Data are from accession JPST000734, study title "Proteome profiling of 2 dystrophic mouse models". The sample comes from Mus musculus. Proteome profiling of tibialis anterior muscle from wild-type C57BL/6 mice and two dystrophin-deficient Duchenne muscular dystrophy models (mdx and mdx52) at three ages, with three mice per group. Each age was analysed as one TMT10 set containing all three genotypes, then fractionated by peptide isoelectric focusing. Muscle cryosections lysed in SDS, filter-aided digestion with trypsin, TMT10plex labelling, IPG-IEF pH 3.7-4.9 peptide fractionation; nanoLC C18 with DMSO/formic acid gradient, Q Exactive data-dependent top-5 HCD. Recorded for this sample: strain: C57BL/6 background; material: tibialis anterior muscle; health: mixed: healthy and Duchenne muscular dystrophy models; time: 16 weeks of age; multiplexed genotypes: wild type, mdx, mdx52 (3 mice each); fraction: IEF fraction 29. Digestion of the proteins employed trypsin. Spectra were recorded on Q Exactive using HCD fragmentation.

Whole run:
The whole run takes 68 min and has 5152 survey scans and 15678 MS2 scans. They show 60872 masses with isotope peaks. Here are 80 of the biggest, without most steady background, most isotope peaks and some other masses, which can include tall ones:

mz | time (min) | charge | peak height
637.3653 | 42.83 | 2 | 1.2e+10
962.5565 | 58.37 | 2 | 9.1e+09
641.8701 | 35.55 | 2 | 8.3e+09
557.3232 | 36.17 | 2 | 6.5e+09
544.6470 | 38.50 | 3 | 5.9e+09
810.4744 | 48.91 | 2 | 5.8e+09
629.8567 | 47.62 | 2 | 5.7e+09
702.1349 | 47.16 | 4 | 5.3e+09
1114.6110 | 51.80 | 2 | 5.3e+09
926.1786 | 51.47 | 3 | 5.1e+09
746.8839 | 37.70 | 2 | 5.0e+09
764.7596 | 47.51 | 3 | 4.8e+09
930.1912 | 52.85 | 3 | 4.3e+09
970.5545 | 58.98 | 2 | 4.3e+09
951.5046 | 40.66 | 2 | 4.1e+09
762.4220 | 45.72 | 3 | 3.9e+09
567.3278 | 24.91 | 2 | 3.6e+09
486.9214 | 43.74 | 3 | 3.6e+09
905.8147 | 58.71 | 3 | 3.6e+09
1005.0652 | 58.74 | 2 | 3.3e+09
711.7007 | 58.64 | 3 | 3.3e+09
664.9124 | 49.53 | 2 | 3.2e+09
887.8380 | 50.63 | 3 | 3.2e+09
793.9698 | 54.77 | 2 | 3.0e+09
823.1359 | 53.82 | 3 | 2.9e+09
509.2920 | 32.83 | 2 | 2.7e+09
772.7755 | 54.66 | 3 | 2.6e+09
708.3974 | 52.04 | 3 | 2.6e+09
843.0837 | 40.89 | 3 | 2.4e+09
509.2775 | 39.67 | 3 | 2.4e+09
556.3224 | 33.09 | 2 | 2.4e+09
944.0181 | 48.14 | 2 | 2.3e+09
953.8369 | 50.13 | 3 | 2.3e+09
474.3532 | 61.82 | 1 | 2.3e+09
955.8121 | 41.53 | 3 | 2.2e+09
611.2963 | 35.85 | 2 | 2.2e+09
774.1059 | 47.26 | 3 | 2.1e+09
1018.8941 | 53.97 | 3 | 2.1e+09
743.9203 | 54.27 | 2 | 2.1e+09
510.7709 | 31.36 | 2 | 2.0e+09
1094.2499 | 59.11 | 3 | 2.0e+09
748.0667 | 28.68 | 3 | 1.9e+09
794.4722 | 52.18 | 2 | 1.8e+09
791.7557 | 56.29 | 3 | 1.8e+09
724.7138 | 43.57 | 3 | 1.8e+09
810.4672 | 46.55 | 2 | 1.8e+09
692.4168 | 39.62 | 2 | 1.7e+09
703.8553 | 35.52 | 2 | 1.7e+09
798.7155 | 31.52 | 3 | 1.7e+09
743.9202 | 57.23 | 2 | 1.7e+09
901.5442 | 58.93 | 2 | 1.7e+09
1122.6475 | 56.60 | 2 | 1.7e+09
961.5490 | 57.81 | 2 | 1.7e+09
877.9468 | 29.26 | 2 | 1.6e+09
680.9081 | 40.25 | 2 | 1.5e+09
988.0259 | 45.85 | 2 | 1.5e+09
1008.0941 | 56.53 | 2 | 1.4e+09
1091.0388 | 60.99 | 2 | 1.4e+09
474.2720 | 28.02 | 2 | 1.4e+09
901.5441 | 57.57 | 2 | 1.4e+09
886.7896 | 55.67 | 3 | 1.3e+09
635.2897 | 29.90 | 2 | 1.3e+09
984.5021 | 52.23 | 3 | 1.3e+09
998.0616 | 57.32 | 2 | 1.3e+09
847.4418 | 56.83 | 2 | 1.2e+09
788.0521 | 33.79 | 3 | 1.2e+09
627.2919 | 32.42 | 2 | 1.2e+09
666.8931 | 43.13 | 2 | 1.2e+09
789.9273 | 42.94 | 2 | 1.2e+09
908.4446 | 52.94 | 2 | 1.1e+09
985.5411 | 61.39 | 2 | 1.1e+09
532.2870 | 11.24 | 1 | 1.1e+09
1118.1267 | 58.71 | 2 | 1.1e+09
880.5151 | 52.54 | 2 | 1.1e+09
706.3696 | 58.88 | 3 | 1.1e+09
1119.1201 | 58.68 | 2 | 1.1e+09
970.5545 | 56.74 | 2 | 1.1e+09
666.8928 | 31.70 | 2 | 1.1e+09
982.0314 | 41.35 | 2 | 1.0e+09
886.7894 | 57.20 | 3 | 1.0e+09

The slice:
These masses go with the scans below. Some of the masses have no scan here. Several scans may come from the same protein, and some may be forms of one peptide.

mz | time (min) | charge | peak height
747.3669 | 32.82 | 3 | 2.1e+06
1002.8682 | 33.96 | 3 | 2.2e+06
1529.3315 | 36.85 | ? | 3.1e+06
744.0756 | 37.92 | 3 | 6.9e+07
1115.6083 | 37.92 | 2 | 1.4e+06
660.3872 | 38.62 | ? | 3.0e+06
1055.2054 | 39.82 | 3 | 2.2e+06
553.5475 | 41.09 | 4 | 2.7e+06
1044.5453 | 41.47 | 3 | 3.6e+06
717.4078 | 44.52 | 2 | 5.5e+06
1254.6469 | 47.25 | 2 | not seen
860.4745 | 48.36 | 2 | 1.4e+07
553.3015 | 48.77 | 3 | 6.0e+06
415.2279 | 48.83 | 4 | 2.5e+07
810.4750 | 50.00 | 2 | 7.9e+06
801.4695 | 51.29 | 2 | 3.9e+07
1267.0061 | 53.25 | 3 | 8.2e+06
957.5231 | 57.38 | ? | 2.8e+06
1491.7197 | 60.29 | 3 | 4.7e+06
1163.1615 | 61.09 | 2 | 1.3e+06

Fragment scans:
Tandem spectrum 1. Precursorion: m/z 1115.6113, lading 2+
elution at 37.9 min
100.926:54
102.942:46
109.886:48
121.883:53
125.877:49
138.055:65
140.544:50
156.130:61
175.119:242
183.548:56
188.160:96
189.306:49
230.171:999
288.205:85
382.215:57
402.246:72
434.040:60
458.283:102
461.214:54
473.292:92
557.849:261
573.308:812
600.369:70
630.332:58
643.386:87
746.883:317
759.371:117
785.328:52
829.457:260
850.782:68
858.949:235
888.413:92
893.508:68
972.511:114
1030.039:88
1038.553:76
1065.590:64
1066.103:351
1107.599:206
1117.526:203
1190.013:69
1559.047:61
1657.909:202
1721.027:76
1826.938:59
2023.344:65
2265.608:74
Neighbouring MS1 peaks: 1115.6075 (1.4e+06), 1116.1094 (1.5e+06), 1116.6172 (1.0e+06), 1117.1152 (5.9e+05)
Ions assigned: y(1) +R (175.119) | y(2) +I (288.205) | y(3) +N (402.246) | y(5) +QI (643.386) | y(7)²⁺ +K[TMT6plex]N (557.849) | y(12) (1657.909) | y(12)²⁺ (829.457) | b(1) +[TMT6plex]-K[Succinyl] (458.283) | b(2) +D (573.308) | b(3) +G (630.332) | b(4) +E (759.371) | b(5) +E (888.413) | internal K[TMT6plex]NQ (600.369) | intact tag (230.171)
Rank 1: [TMT6plex]-K[Succinyl]DGEEIDK[TMT6plex]NQINIR [90%]
From: Myosin-binding protein C, slow-type (Mybpc1, Q6P6L5)

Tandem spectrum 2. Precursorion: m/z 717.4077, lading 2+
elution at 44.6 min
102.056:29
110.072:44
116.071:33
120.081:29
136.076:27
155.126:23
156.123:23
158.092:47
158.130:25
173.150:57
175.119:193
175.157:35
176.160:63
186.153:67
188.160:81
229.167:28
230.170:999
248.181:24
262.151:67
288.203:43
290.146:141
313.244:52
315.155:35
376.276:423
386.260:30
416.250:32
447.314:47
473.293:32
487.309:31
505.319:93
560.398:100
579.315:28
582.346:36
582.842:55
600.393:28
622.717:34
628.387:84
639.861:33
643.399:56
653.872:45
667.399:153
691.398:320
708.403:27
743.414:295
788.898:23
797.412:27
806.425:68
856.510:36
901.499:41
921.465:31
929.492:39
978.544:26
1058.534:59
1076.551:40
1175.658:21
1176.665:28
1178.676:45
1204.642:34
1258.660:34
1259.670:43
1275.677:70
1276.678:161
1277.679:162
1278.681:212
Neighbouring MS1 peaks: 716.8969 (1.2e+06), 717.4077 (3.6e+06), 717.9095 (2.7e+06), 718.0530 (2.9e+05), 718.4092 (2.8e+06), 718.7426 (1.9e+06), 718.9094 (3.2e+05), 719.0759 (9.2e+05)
Ions assigned: y(1) +K[TMT6plex] (376.276) | y(2) +E (505.319) | y(3) +W (691.398) | y(4) +D (806.425) | b(3) +[TMT6plex]-GLK[Succinyl] (628.387) | b(4) +D (743.414) | b(5) +W (929.492) | b(6) +E (1058.534) | y(2)-H2O (487.309) | a(3) (600.393) | a(5) (901.499) | precursor-H2O²⁺ (708.403) | Imm-E (102.056) | intact tag (230.170)
Rank 1: [TMT6plex]-GLK[Succinyl]DWEK[TMT6plex] [90%]
From: Adenylosuccinate synthetase isozyme 1 (Adss1, P28650)

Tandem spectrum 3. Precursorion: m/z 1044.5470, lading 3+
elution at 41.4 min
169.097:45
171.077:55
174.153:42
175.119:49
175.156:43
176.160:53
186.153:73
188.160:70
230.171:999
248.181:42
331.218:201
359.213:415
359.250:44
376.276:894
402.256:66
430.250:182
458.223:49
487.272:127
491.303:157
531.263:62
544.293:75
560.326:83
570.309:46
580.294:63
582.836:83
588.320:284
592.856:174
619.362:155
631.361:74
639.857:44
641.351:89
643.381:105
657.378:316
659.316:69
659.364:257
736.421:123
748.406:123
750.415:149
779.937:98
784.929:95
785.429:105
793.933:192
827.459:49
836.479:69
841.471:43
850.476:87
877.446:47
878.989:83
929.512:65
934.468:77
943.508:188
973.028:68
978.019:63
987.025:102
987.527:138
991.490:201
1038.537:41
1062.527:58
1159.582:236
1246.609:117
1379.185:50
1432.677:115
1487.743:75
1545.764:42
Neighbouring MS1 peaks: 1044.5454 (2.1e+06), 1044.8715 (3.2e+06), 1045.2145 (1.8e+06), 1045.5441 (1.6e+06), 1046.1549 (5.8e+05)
Ions assigned: y(1) +K[TMT6plex] (376.276) | y(2) +D (491.303) | y(3) +Q (619.362) | y(4) +E (748.406) | y(5) +E (877.446) | y(6) +G (934.468) | y(7) +G (991.490) | y(8) +A (1062.527) | y(9) +P (1159.582) | y(9)²⁺ (580.294) | y(10) +S (1246.609) | y(12) +GE (1432.677) | y(13) +L (1545.764) | b(1) +[TMT6plex]-E (359.213) | b(2) +A (430.250) | b(3) +G (487.272) | b(4) +T (588.320) | b(5) +A (659.364) | b(8)²⁺ +PAK[TMT6plex] (592.856) | b(9)²⁺ +E (657.378) | b(10)²⁺ +W (750.415) | b(11)²⁺ +S (793.933) | b(12)²⁺ +L (850.476) | b(13)²⁺ +G (878.989) | b(14)²⁺ +E (943.508) | b(15)²⁺ +S (987.025) | y(1)-NH3 (359.250) | b(4)-H2O (570.309) | b(5)-H2O (641.351) | b(11)-H2O²⁺ (784.929) | b(12)-H2O²⁺ (841.471) | b(15)-H2O²⁺ (978.019) | a(1) (331.218) | a(2) (402.256) | a(4) (560.326) | a(5) (631.361) | precursor-H2O³⁺ (1038.537) | internal AP (169.097) | intact tag (230.171) | b(11)-H2O²⁺ isotope (785.429) | b(15)²⁺ isotope (987.527)
Rank 1: [TMT6plex]-EAGTAPAK[TMT6plex]EWSLGESPAGGEEQDK[TMT6plex] [99%]
From: Myosin-binding protein C, slow-type (Mybpc1, Q6P6L5)

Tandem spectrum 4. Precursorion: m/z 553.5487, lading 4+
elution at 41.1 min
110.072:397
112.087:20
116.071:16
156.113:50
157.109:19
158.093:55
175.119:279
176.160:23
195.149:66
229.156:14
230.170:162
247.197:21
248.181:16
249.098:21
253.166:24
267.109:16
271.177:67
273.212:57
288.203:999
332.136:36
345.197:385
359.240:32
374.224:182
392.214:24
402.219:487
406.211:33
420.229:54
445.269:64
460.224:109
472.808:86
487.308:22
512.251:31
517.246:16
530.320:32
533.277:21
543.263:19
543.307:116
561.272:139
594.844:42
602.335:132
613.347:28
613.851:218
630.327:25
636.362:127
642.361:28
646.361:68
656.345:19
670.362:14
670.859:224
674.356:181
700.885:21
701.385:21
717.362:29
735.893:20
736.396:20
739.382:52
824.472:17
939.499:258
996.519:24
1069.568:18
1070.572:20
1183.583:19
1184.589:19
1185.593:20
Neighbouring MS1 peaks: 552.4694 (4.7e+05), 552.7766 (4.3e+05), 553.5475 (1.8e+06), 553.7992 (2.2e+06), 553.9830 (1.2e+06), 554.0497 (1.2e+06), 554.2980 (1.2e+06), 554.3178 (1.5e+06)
Ions assigned: y(1) +R (175.119) | y(2) +I (288.203) | y(3) +A (359.240) | y(6)²⁺ +VK[TMT6plex]E (472.808) | y(7)²⁺ +D (530.320) | y(8)²⁺ +E (594.844) | y(9)²⁺ +T[Dehydrated] (636.362) | y(10)²⁺ +E (700.885) | b(1) +[TMT6plex]-D (345.197) | b(2) +D (460.224) | b(3) +T (561.272) | b(4) +L (674.356) | b(5)²⁺ +H (406.211) | b(7)²⁺ +ET[Dehydrated] (512.251) | y(1)-H2O (157.109) | y(1)-NH3 (158.093) | y(2)-NH3 (271.177) | b(3)-H2O (543.263) | b(4)-H2O (656.345) | a(3) (533.277) | a(4) (646.361) | internal HE-H2O (249.098) | internal HE (267.109) | internal K[TMT6plex]E (487.308) | Imm-H (110.072) | Imm-R-NH3 (112.087) | intact tag (230.170) | y(10)²⁺ isotope (701.385)
Rank 1: [TMT6plex]-DDTLHET[Dehydrated]EDVK[TMT6plex]EAIR [85%]
From: Cytochrome b-c1 complex subunit 7 (Uqcrb, Q9D855)

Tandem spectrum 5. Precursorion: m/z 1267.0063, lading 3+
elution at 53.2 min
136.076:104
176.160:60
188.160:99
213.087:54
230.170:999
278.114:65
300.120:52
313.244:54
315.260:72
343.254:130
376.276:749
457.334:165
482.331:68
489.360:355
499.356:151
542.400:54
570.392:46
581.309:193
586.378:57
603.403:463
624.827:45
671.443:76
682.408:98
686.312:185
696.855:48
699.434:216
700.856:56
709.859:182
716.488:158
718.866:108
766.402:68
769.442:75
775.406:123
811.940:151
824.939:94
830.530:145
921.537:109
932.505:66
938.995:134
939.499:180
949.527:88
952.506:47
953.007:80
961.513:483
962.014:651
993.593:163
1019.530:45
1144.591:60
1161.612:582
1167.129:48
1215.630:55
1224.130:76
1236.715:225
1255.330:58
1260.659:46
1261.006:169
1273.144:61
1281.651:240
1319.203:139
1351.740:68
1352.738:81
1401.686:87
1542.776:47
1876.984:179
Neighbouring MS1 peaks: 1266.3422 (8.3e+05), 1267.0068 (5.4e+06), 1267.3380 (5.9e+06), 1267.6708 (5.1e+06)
Ions assigned: y(1) +K[TMT6plex] (376.276) | y(2) +L (489.360) | y(3) +N (603.403) | y(4) +I (716.488) | y(5) +N (830.530) | y(6) +Y (993.593) | y(9) +SGV (1236.715) | y(10) +D (1351.740) | y(12)²⁺ +RD (811.940) | y(15)²⁺ +VAE (961.513) | y(22)²⁺ (1319.203) | b(1) +[TMT6plex]-I (343.254) | b(2) +R (499.356) | b(3) +A (570.392) | b(4) +E (699.434) | b(6) +SY (949.527) | b(8) +PD (1161.612) | b(8)²⁺ (581.309) | b(9)²⁺ +S (624.827) | b(11)²⁺ +ST (718.866) | b(12)²⁺ +L (775.406) | b(13)²⁺ +V (824.939) | b(15) +ID (1876.984) | b(15)²⁺ (938.995) | b(20)²⁺ (1224.130) | b(21)²⁺ +D (1281.651) | y(3)-NH3 (586.378) | y(15)-H2O²⁺ (952.506) | y(15)-NH3²⁺ (953.007) | b(2)-NH3 (482.331) | b(4)-NH3 (682.408) | b(5)-NH3 (769.442) | b(6)-NH3 (932.505) | b(8)-NH3 (1144.591) | b(11)-H2O²⁺ (709.859) | b(12)-H2O²⁺ (766.402) | b(20)-NH3²⁺ (1215.630) | b(21)-NH3²⁺ (1273.144) | a(1) (315.260) | a(3) (542.400) | a(4) (671.443) | a(6) (921.537) | precursor-H2O³⁺ (1260.659) | precursor-NH3³⁺ (1261.006) | internal PD (213.087) | internal YN (278.114) | internal PDS (300.120) | Imm-Y (136.076) | intact tag (230.170) | b(15)²⁺ isotope (939.499) | y(15)²⁺ isotope (962.014) | y(10) isotope (1352.738)
Rank 1: [TMT6plex]-IRAESYPDSSTLVIDVAERDDSGVYNINLK[TMT6plex] at M+1 [99%]
From: Myosin-binding protein C, slow-type (Mybpc1, Q6P6L5)

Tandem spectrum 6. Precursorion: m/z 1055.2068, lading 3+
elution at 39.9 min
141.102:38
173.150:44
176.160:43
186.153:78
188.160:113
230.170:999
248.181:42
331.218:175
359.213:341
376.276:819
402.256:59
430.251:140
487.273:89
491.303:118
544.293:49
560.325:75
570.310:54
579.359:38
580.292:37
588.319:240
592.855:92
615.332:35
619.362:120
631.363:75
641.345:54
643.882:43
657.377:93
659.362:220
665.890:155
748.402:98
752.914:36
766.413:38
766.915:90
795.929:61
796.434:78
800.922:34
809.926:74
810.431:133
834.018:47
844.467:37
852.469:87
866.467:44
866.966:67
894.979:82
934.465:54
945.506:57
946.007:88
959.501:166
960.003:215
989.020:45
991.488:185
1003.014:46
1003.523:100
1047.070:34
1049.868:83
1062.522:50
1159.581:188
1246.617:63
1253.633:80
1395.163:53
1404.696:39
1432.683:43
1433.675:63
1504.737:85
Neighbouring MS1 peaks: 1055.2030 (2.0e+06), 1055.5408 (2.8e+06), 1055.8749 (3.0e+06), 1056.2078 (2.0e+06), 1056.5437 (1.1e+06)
Relative to scan 3, the neutral mass is about 31.98 Da heavier. The peaks in common include scan 3's y(4), y(6), y(7), y(8), y(9), y(9)²⁺, y(10) and y(12). Moved by the same mass, divided by the ion's charge: scan 3's b(10)²⁺ to 766.413, b(11)²⁺ to 809.926, b(12)²⁺ to 866.467, b(13)²⁺ to 894.979, b(14)²⁺ to 959.501.
Ions assigned: y(1) +K[TMT6plex] (376.276) | y(2) +D (491.303) | y(3) +Q (619.362) | y(4) +E (748.402) | y(6) +GE (934.465) | y(7) +G (991.488) | y(8) +A (1062.522) | y(9) +P (1159.581) | y(9)²⁺ (580.292) | y(10) +S (1246.617) | y(12) +GE (1432.683) | b(1) +[TMT6plex]-E (359.213) | b(2) +A (430.251) | b(3) +G (487.273) | b(4) +T (588.319) | b(5) +A (659.362) | b(8)²⁺ +PAK[TMT6plex] (592.855) | b(9)²⁺ +E (657.377) | b(10)²⁺ +W[Dioxidation] (766.413) | b(11)²⁺ +S (809.926) | b(12)²⁺ +L (866.467) | b(13)²⁺ +G (894.979) | b(14)²⁺ +E (959.501) | b(15)²⁺ +S (1003.014) | b(4)-H2O (570.310) | b(5)-H2O (641.345) | b(11)-H2O²⁺ (800.922) | a(1) (331.218) | a(2) (402.256) | a(4) (560.325) | a(5) (631.363) | intact tag (230.170) | b(11)²⁺ isotope (810.431) | b(12)²⁺ isotope (866.966) | b(14)²⁺ isotope (960.003) | b(15)²⁺ isotope (1003.523) | y(12) isotope (1433.675)
Rank 1: [TMT6plex]-EAGTAPAK[TMT6plex]EW[Dioxidation]SLGESPAGGEEQDK[TMT6plex] [90%]
From: Myosin-binding protein C, slow-type (Mybpc1, Q6P6L5)

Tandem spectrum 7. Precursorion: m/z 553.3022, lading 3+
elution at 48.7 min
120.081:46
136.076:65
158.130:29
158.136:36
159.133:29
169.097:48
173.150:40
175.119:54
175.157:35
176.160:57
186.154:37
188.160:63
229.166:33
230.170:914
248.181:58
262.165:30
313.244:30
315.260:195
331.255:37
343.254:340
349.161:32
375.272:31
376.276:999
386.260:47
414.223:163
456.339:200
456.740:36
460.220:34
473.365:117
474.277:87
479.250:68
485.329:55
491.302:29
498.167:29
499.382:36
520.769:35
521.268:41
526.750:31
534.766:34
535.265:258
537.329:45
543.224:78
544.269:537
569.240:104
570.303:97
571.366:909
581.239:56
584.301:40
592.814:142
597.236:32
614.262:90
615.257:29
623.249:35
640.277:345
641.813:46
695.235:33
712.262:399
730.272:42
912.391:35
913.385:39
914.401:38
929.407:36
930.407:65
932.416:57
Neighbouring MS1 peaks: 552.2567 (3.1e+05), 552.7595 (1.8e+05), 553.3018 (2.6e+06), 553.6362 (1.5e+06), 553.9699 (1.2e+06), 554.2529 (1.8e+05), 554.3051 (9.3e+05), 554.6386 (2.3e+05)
Ions assigned: y(1) +K[TMT6plex] (376.276) | y(5)²⁺ (460.220) | y(7)²⁺ +PA (544.269) | b(1) +[TMT6plex]-I (343.254) | b(2) +L (456.339) | b(3) +D (571.366) | y(7)-H2O²⁺ (535.265) | a(1) (315.260) | internal PA (169.097) | internal PAYQVD[Cation:Ca] (712.262) | Imm-Y (136.076) | intact tag (230.170)
Rank 1: [TMT6plex]-ILDPAYQVDK[TMT6plex] + a calcium ion in place of two protons (+37.947 Da) (site open) [90%]
From: Myosin-binding protein C, slow-type (Mybpc1, Q6P6L5)

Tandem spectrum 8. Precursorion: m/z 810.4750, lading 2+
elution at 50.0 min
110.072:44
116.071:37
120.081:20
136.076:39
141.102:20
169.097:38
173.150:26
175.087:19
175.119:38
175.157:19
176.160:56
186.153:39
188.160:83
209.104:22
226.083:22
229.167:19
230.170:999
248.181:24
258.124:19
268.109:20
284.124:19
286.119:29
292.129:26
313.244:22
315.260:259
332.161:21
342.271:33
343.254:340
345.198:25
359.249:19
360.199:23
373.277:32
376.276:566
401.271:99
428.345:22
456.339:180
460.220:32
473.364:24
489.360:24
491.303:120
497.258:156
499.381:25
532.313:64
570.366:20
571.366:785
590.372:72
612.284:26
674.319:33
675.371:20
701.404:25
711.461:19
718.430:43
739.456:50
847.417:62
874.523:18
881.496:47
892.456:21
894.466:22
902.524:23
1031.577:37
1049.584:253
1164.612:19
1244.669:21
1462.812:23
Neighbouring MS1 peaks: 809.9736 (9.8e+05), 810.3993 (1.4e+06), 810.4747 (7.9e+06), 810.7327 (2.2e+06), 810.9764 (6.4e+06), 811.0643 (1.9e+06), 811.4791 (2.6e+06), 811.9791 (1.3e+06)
Against scan 7, the neutral mass is about 37.95 Da lighter. Recurring here: scan 7's b(1), b(2), b(3) and y(1).
Ions assigned: y(1) +K[TMT6plex] (376.276) | y(2) +D (491.303) | y(3) +V (590.372) | y(4) +Q (718.430) | y(5) +Y (881.496) | y(7) +PA (1049.584) | y(8) +D (1164.612) | b(1) +[TMT6plex]-I (343.254) | b(2) +L (456.339) | b(3) +D (571.366) | b(5) +PA (739.456) | b(6) +Y (902.524) | b(9) +QVD (1244.669) | y(1)-NH3 (359.249) | y(4)-NH3 (701.404) | y(7)-H2O (1031.577) | a(1) (315.260) | a(2) (428.345) | a(5) (711.461) | a(6) (874.523) | internal PA-CO (141.102) | internal PA (169.097) | internal DPA (284.124) | internal YQ (292.129) | internal PAY (332.161) | internal PAYQ (460.220) | internal PAYQVD (674.319) | Imm-Y (136.076) | intact tag (230.170)
Rank 1: [TMT6plex]-ILDPAYQVDK[TMT6plex] [99%]
From: Myosin-binding protein C, slow-type (Mybpc1, Q6P6L5)

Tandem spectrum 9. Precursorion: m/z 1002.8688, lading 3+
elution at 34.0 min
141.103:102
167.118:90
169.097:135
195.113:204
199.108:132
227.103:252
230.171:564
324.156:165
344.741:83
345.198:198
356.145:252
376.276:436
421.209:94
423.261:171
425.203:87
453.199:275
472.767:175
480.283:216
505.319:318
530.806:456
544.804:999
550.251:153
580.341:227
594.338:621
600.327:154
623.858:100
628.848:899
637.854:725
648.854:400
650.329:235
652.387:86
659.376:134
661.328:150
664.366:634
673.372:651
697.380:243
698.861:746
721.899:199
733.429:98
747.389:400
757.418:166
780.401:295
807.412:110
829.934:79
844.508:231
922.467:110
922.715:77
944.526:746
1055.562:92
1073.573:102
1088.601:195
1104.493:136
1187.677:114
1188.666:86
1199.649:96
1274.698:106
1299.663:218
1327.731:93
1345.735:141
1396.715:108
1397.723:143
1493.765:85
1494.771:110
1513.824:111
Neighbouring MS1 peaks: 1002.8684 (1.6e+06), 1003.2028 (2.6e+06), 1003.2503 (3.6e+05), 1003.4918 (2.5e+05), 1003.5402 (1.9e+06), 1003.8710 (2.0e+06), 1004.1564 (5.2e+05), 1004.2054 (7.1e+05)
Ions assigned: y(1) +K[TMT6plex] (376.276) | y(2) +E (505.319) | y(3) +K[Succinyl] (733.429) | y(5) +PN (944.526) | y(5)²⁺ (472.767) | y(6) +E (1073.573) | y(8) +PE (1299.663) | y(9) +P (1396.715) | y(9)²⁺ (698.861) | y(10) +P (1493.765) | y(10)²⁺ (747.389) | b(3)²⁺ +[TMT6plex]-K[TMT6plex]EE (423.261) | b(4)²⁺ +N (480.283) | b(5) +E (1088.601) | b(5)²⁺ (544.804) | b(6) +V (1187.677) | b(6)²⁺ (594.338) | b(7) +S (1274.698) | b(7)²⁺ (637.854) | b(8) +A (1345.735) | b(8)²⁺ (673.372) | b(9)²⁺ +P (721.899) | b(10) +A (1513.824) | b(10)²⁺ (757.418) | y(6)-H2O (1055.562) | b(7)-H2O²⁺ (628.848) | b(8)-H2O (1327.731) | b(8)-H2O²⁺ (664.366) | internal AP-CO (141.103) | internal PP-CO (167.118) | internal AP (169.097) | internal PP (195.113) | internal PE-CO (199.108) | internal PE (227.103) | internal PPE (324.156) | internal PEE (356.145) | internal PPPE (421.209) | internal PPEE (453.199) | internal PPPEE (550.251) | intact tag (230.171) | y(9) isotope (1397.723) | y(10) isotope (1494.771)
Rank 1: [TMT6plex]-K[TMT6plex]EENEVSAPAPPPEEPNK[Succinyl]EK[TMT6plex] [90%]
From: Myosin-binding protein C, slow-type (Mybpc1, Q6P6L5)

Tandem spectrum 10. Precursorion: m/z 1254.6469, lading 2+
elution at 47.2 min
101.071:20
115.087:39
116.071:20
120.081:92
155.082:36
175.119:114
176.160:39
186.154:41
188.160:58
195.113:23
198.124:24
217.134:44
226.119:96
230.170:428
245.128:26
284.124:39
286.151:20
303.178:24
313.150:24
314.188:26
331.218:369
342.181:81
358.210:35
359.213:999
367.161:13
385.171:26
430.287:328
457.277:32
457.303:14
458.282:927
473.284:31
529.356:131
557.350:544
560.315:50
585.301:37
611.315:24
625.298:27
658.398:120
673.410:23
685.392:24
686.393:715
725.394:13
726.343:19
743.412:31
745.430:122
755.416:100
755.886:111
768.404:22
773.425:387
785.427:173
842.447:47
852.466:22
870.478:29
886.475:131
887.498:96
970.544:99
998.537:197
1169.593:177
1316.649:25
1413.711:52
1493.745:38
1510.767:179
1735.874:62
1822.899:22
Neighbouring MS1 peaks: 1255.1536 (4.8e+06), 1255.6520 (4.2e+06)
Ions assigned: y(1) +R (175.119) | y(2) +Q (303.178) | y(4) +GL (473.284) | y(5) +S (560.315) | y(7) +PQ (785.427) | y(8) +T (886.475) | y(11) +PGE (1169.593) | y(11)²⁺ (585.301) | y(12) +F (1316.649) | y(13) +P (1413.711) | y(14) +P (1510.767) | y(14)²⁺ (755.886) | y(16) +PQ (1735.874) | y(17) +S (1822.899) | b(1) +[TMT6plex]-E (359.213) | b(2) +V (458.282) | b(3) +V (557.350) | b(4) +E (686.393) | b(5) +S (773.425) | b(6) +P (870.478) | b(7) +Q (998.537) | y(2)-NH3 (286.151) | y(7)-NH3 (768.404) | y(14)-NH3 (1493.745) | b(5)-H2O (755.416) | b(6)-H2O (852.466) | a(1) (331.218) | a(2) (430.287) | a(3) (529.356) | a(4) (658.398) | a(5) (745.430) | a(7) (970.544) | internal PG (155.082) | internal PP (195.113) | internal PQ-CO (198.124) | internal PF-CO (217.134) | internal PQ (226.119) | internal PF (245.128) | internal PGE (284.124) | internal SPQ (313.150) | internal PPF (342.181) | internal PGET (385.171) | internal PQSGLQ (611.315) | internal PPFPGE (625.298) | Imm-Q (101.071) | Imm-F (120.081) | intact tag (230.170)
Rank 1: [TMT6plex]-EVVESPQPPFPGETPQSGLQR [99%]
From: SH3 and cysteine-rich domain-containing protein 3 (Stac3, Q8BZ71)

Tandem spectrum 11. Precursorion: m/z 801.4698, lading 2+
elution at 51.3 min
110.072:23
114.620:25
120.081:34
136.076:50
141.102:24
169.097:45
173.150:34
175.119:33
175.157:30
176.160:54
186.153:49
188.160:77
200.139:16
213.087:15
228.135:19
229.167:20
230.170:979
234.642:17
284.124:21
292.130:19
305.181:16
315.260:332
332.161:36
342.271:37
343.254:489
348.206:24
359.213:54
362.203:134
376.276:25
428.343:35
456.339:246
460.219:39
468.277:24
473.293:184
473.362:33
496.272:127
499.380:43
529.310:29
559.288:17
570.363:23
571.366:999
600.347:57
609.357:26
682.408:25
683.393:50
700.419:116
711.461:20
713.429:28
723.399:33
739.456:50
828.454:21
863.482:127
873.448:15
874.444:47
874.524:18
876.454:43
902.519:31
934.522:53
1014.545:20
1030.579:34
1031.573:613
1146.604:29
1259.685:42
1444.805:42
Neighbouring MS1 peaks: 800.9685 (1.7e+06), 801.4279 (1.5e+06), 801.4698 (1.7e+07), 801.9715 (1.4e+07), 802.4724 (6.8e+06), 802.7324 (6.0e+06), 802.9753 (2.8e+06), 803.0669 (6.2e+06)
Relative to scan 8, this peptide measures about 18.01 Da lighter. Shared peaks include that scan's b(1), b(2), b(3), b(5), b(6) and y(1). Moved by the same mass: that scan's y(2) to 473.293, y(4) to 700.419, y(5) to 863.482, y(7) to 1031.573, y(8) to 1146.604.
Ions assigned: y(1) +K[TMT6plex] (376.276) | y(2) +D[Dehydrated] (473.293) | y(4) +QV (700.419) | y(5) +Y (863.482) | y(6) +A (934.522) | y(7) +P (1031.573) | y(8) +D (1146.604) | y(9) +L (1259.685) | b(1) +[TMT6plex]-I (343.254) | b(2) +L (456.339) | b(3) +D (571.366) | b(5) +PA (739.456) | b(6) +Y (902.519) | b(7) +Q (1030.579) | y(4)-H2O (682.408) | y(4)-NH3 (683.393) | y(7)-NH3 (1014.545) | a(1) (315.260) | a(2) (428.343) | a(5) (711.461) | a(6) (874.524) | internal PA-CO (141.102) | internal PA (169.097) | internal QV-CO (200.139) | internal DP (213.087) | internal QV (228.135) | internal DPA (284.124) | internal YQ (292.130) | internal PAY (332.161) | internal PAYQ (460.219) | internal PAYQV (559.288) | Imm-Y (136.076) | intact tag (230.170)
Rank 1: [TMT6plex]-ILDPAYQVD[Dehydrated]K[TMT6plex] [90%]
From: Myosin-binding protein C, slow-type (Mybpc1, Q6P6L5)

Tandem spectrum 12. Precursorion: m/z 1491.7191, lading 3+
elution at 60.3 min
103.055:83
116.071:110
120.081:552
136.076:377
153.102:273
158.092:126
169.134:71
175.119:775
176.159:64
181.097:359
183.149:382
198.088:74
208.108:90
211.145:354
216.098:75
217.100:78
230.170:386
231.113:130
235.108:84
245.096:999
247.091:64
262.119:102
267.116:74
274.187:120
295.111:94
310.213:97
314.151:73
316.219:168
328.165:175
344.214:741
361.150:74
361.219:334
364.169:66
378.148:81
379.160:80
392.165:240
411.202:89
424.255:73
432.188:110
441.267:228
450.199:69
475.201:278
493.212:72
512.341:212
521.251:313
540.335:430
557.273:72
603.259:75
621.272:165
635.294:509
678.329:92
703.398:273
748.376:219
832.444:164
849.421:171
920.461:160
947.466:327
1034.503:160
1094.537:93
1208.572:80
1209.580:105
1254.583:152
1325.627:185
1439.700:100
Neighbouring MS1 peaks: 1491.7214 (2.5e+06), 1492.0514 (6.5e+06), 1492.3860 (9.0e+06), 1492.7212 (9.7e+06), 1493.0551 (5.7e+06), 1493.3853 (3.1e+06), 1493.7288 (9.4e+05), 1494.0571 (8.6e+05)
Ions assigned: y(1) +R (175.119) | y(2) +V (274.187) | y(3) +S (361.219) | y(4) +C[Carbamidomethyl] (521.251) | y(5) +N (635.294) | y(6) +L (748.376) | y(7) +T (849.421) | y(8) +A (920.461) | y(9) +N (1034.503) | y(11) +GY (1254.583) | y(12) +A (1325.627) | b(1) +[TMT6plex]-N (344.214) | b(2) +P (441.267) | b(3) +V (540.335) | b(4) +Y (703.398) | b(5) +E (832.444) | b(6) +D (947.466) | b(7) +F (1094.537) | b(8) +N (1208.572) | y(1)-NH3 (158.092) | a(1) (316.219) | a(3) (512.341) | internal PL-CO (183.149) | internal NT-H2O (198.088) | internal PL (211.145) | internal NT (216.098) | internal PM[Oxidation]-CO (217.100) | internal YA (235.108) | internal PM[Oxidation] (245.096) | internal FN (262.119) | internal M[Oxidation]F-CO (267.116) | internal M[Oxidation]F (295.111) | internal PLV (310.213) | internal NTY-H2O (361.150) | internal NTY (379.160) | internal PM[Oxidation]F (392.165) | internal PLVN (424.255) | internal NTYA (450.199) | internal PM[Oxidation]FT (493.212) | internal PM[Oxidation]FTQ (621.272) | Imm-F (120.081) | Imm-Y (136.076) | intact tag (230.170) | b(8) isotope (1209.580)
Rank 1: [TMT6plex]-NPVYEDFNFTEAPM[Oxidation]FTQPLVNTYAIAGYNATLNC[Carbamidomethyl]SVR [99%]
From: Myosin-binding protein C, slow-type (Mybpc1, Q6P6L5)

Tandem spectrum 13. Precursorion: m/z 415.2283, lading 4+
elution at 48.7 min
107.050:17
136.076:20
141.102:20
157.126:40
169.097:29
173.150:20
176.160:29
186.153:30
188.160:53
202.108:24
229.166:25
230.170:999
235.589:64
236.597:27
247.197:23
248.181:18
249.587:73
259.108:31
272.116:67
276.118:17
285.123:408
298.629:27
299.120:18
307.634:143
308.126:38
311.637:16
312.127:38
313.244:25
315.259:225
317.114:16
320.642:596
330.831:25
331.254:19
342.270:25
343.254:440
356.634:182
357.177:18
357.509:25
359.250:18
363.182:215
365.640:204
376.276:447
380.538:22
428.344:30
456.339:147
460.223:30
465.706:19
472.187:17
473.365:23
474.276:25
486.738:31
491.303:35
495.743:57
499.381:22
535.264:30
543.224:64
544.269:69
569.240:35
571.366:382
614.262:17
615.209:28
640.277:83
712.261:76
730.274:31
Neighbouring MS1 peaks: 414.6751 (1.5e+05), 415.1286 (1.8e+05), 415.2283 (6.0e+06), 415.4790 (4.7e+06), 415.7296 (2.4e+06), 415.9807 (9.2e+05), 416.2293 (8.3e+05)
The same neutral mass as scan 7, at another charge and at about the same time. Shared peaks include that scan's b(1), b(2), b(3), y(1), y(5)²⁺ and y(7)²⁺.
Ions assigned: y(1) +K[TMT6plex] (376.276) | y(5)²⁺ (460.223) | y(6)²⁺ +A (495.743) | y(7)²⁺ +P (544.269) | b(1) +[TMT6plex]-I (343.254) | b(2) +L (456.339) | b(3) +D (571.366) | y(1)-NH3 (359.250) | y(6)-H2O²⁺ (486.738) | y(7)-H2O²⁺ (535.264) | a(1) (315.259) | a(2) (428.344) | internal PAYQVD[Cation:Ca] (712.261) | Imm-Y (136.076) | intact tag (230.170)
Rank 1: [TMT6plex]-ILDPAYQVDK[TMT6plex] + a calcium ion in place of two protons (+37.947 Da) (site open) [90%]
From: Myosin-binding protein C, slow-type (Mybpc1, Q6P6L5)

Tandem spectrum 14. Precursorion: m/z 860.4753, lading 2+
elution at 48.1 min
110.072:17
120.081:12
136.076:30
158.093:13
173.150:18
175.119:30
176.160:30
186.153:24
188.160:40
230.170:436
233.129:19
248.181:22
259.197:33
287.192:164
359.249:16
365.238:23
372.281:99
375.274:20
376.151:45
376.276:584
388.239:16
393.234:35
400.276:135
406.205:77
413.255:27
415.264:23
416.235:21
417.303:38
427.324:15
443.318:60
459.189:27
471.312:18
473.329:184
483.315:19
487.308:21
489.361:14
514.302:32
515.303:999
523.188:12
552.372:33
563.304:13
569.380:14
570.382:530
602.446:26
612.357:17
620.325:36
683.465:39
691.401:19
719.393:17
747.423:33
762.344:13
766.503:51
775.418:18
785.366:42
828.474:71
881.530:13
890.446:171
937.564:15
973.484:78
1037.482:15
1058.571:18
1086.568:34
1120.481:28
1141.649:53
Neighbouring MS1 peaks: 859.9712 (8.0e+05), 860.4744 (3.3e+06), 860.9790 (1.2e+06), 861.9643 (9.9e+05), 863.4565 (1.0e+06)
Ions assigned: y(1) +K[TMT6plex] (376.276) | y(2) +P (473.329) | y(3) +P (570.382) | y(4) +L (683.465) | b(1) +[TMT6plex]-G (287.192) | b(2) +L (400.276) | b(3) +D (515.303) | b(4) +P (612.357) | b(5) +Y (775.418) | b(6) +N[Deamidated] (890.446) | b(7) +M[Oxidation] (1037.482) | y(1)-NH3 (359.249) | y(3)-H2O (552.372) | y(5)-CH4SO (766.503) | y(6)-CH4SO (881.530) | y(8)-CH4SO (1141.649) | b(7)-CH4SO (973.484) | b(8)-CH4SO (1086.568) | a(1) (259.197) | a(2) (372.281) | a(3) (487.308) | a(5) (747.423) | precursor-CH4SO²⁺ (828.474) | internal DPY (376.151) | internal PYN[Deamidated]M[Oxidation] (523.188) | Imm-Y (136.076) | intact tag (230.170)
Rank 1: [TMT6plex]-GLDPYN[Deamidated]M[Oxidation]LPPK[TMT6plex] [99%]
From: Cytochrome c oxidase subunit 5B, mitochondrial (Cox5b, P19536)

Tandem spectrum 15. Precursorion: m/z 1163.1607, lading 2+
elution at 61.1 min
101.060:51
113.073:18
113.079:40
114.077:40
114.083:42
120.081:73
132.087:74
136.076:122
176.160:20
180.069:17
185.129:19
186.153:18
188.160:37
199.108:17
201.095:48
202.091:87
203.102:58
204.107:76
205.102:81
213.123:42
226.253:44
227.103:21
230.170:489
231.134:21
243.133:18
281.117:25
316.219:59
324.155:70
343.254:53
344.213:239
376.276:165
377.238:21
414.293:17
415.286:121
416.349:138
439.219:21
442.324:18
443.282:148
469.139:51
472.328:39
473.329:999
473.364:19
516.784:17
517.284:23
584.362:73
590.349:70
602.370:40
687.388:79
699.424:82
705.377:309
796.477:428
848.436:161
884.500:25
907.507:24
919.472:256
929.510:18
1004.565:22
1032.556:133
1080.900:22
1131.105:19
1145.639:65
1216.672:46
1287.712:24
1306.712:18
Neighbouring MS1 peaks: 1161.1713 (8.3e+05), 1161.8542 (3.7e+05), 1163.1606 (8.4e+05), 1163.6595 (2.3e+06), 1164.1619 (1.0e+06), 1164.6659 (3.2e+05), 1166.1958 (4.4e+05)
Ions assigned: y(1) +K[TMT6plex] (376.276) | y(2) +P (473.329) | y(3) +E (602.370) | y(4) +P (699.424) | y(5) +P (796.477) | b(1) +[TMT6plex]-N (344.213) | b(2) +V (443.282) | b(3) +F (590.349) | b(4) +D (705.377) | b(5) +E[Methyl] (848.436) | b(6) +A (919.472) | b(7) +I (1032.556) | b(8) +L (1145.639) | b(9) +A (1216.672) | b(10) +A (1287.712) | y(3)-H2O (584.362) | y(6)-H2O (907.507) | a(1) (316.219) | a(2) (415.286) | a(7) (1004.565) | internal AI (185.129) | internal EP-CO (199.108) | internal EP (227.103) | internal LE (243.133) | internal EPP (324.155) | Imm-F (120.081) | intact tag (230.170)
Rank 1: [TMT6plex]-NVFDE[Methyl]AILAALEPPEPK[TMT6plex] [90%]
From: Cell division control protein 42 homolog (Cdc42, P60766)

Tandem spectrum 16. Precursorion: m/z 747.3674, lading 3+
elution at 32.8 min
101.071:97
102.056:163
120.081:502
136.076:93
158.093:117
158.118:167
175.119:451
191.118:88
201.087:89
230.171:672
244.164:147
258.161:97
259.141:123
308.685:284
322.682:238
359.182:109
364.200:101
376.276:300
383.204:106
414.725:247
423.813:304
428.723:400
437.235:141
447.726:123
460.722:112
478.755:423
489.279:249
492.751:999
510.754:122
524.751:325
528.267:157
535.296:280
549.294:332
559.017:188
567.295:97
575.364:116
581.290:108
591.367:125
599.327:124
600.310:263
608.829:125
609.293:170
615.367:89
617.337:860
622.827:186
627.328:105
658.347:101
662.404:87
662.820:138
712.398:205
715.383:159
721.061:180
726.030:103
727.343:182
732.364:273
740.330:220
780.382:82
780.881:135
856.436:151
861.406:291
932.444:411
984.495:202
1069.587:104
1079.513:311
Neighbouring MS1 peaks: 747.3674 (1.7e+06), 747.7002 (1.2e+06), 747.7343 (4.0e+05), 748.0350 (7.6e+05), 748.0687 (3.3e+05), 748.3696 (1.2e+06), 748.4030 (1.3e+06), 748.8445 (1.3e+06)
Ions assigned: y(1) +R (175.119) | y(5) (489.279) | y(6) +Q (617.337) | y(7) +D (732.364) | y(8) +E (861.406) | y(9) +A (932.444) | y(10) +F (1079.513) | b(2)²⁺ +[TMT6plex]-RE (258.161) | b(3)²⁺ +E (322.682) | b(5)²⁺ +M[Oxidation]E (460.722) | b(6)²⁺ +Q (524.751) | b(7)²⁺ +L (581.290) | y(1)-NH3 (158.093) | y(2)-NH3 (259.141) | y(6)-H2O (599.327) | y(6)-NH3 (600.310) | b(3)-NH3 (627.328) | b(5)-CH4SO (856.436) | b(6)-CH4SO (984.495) | precursor-CH4SO³⁺ (726.030) | Imm-Q (101.071) | Imm-E (102.056) | Imm-F (120.081) | intact tag (230.171)
Rank 1: [TMT6plex]-REEM[Oxidation]EQLFAEDQGGVTR [99%]
From: Thyroid hormone receptor interactor 11 (Trip11, E9Q512)

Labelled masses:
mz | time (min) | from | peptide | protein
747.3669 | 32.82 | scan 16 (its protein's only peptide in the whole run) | [TMT6plex]-REEM[Oxidation]EQLFAEDQGGVTR | Trip11 (rests on one peptide)
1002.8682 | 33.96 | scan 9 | [TMT6plex]-K[TMT6plex]EENEVSAPAPPPEEPNK[Succinyl]EK[TMT6plex] | Mybpc1
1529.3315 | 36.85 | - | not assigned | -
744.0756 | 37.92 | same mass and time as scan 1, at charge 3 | [TMT6plex]-K[Succinyl]DGEEIDK[TMT6plex]NQINIR | Mybpc1
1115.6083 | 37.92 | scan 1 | [TMT6plex]-K[Succinyl]DGEEIDK[TMT6plex]NQINIR | Mybpc1
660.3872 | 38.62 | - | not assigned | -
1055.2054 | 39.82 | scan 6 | [TMT6plex]-EAGTAPAK[TMT6plex]EW[Dioxidation]SLGESPAGGEEQDK[TMT6plex] | Mybpc1
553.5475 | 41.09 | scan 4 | [TMT6plex]-DDTLHET[Dehydrated]EDVK[TMT6plex]EAIR | Uqcrb
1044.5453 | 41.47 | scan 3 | [TMT6plex]-EAGTAPAK[TMT6plex]EWSLGESPAGGEEQDK[TMT6plex] | Mybpc1
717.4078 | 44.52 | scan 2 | [TMT6plex]-GLK[Succinyl]DWEK[TMT6plex] | Adss1
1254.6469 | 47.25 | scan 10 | [TMT6plex]-EVVESPQPPFPGETPQSGLQR | Stac3
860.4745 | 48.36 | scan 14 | [TMT6plex]-GLDPYN[Deamidated]M[Oxidation]LPPK[TMT6plex] | Cox5b
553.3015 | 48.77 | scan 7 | [TMT6plex]-ILDPAYQVDK[TMT6plex] with a calcium ion in place of two protons (+37.947 Da); the site is not settled | Mybpc1
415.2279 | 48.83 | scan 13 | [TMT6plex]-ILDPAYQVDK[TMT6plex] with a calcium ion in place of two protons (+37.947 Da); the site is not settled | Mybpc1
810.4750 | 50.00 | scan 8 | [TMT6plex]-ILDPAYQVDK[TMT6plex] | Mybpc1
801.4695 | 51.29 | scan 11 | [TMT6plex]-ILDPAYQVD[Dehydrated]K[TMT6plex] | Mybpc1
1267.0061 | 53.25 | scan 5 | [TMT6plex]-IRAESYPDSSTLVIDVAERDDSGVYNINLK[TMT6plex] at M+1 | Mybpc1
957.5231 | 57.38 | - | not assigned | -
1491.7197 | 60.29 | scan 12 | [TMT6plex]-NPVYEDFNFTEAPM[Oxidation]FTQPLVNTYAIAGYNATLNC[Carbamidomethyl]SVR | Mybpc1
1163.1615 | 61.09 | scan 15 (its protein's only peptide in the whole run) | [TMT6plex]-NVFDE[Methyl]AILAALEPPEPK[TMT6plex] | Cdc42 (rests on one peptide)

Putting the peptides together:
- Scans 1, 3, 5, 6, 7, 8, 9, 11, 12 and 13: 6 peptides of Myosin-binding protein C, slow-type (Mybpc1, Q6P6L5). These scans cover residues 7-50, 258-267, 574-603, 858-871 and 1018-1054 of its 1124 residues.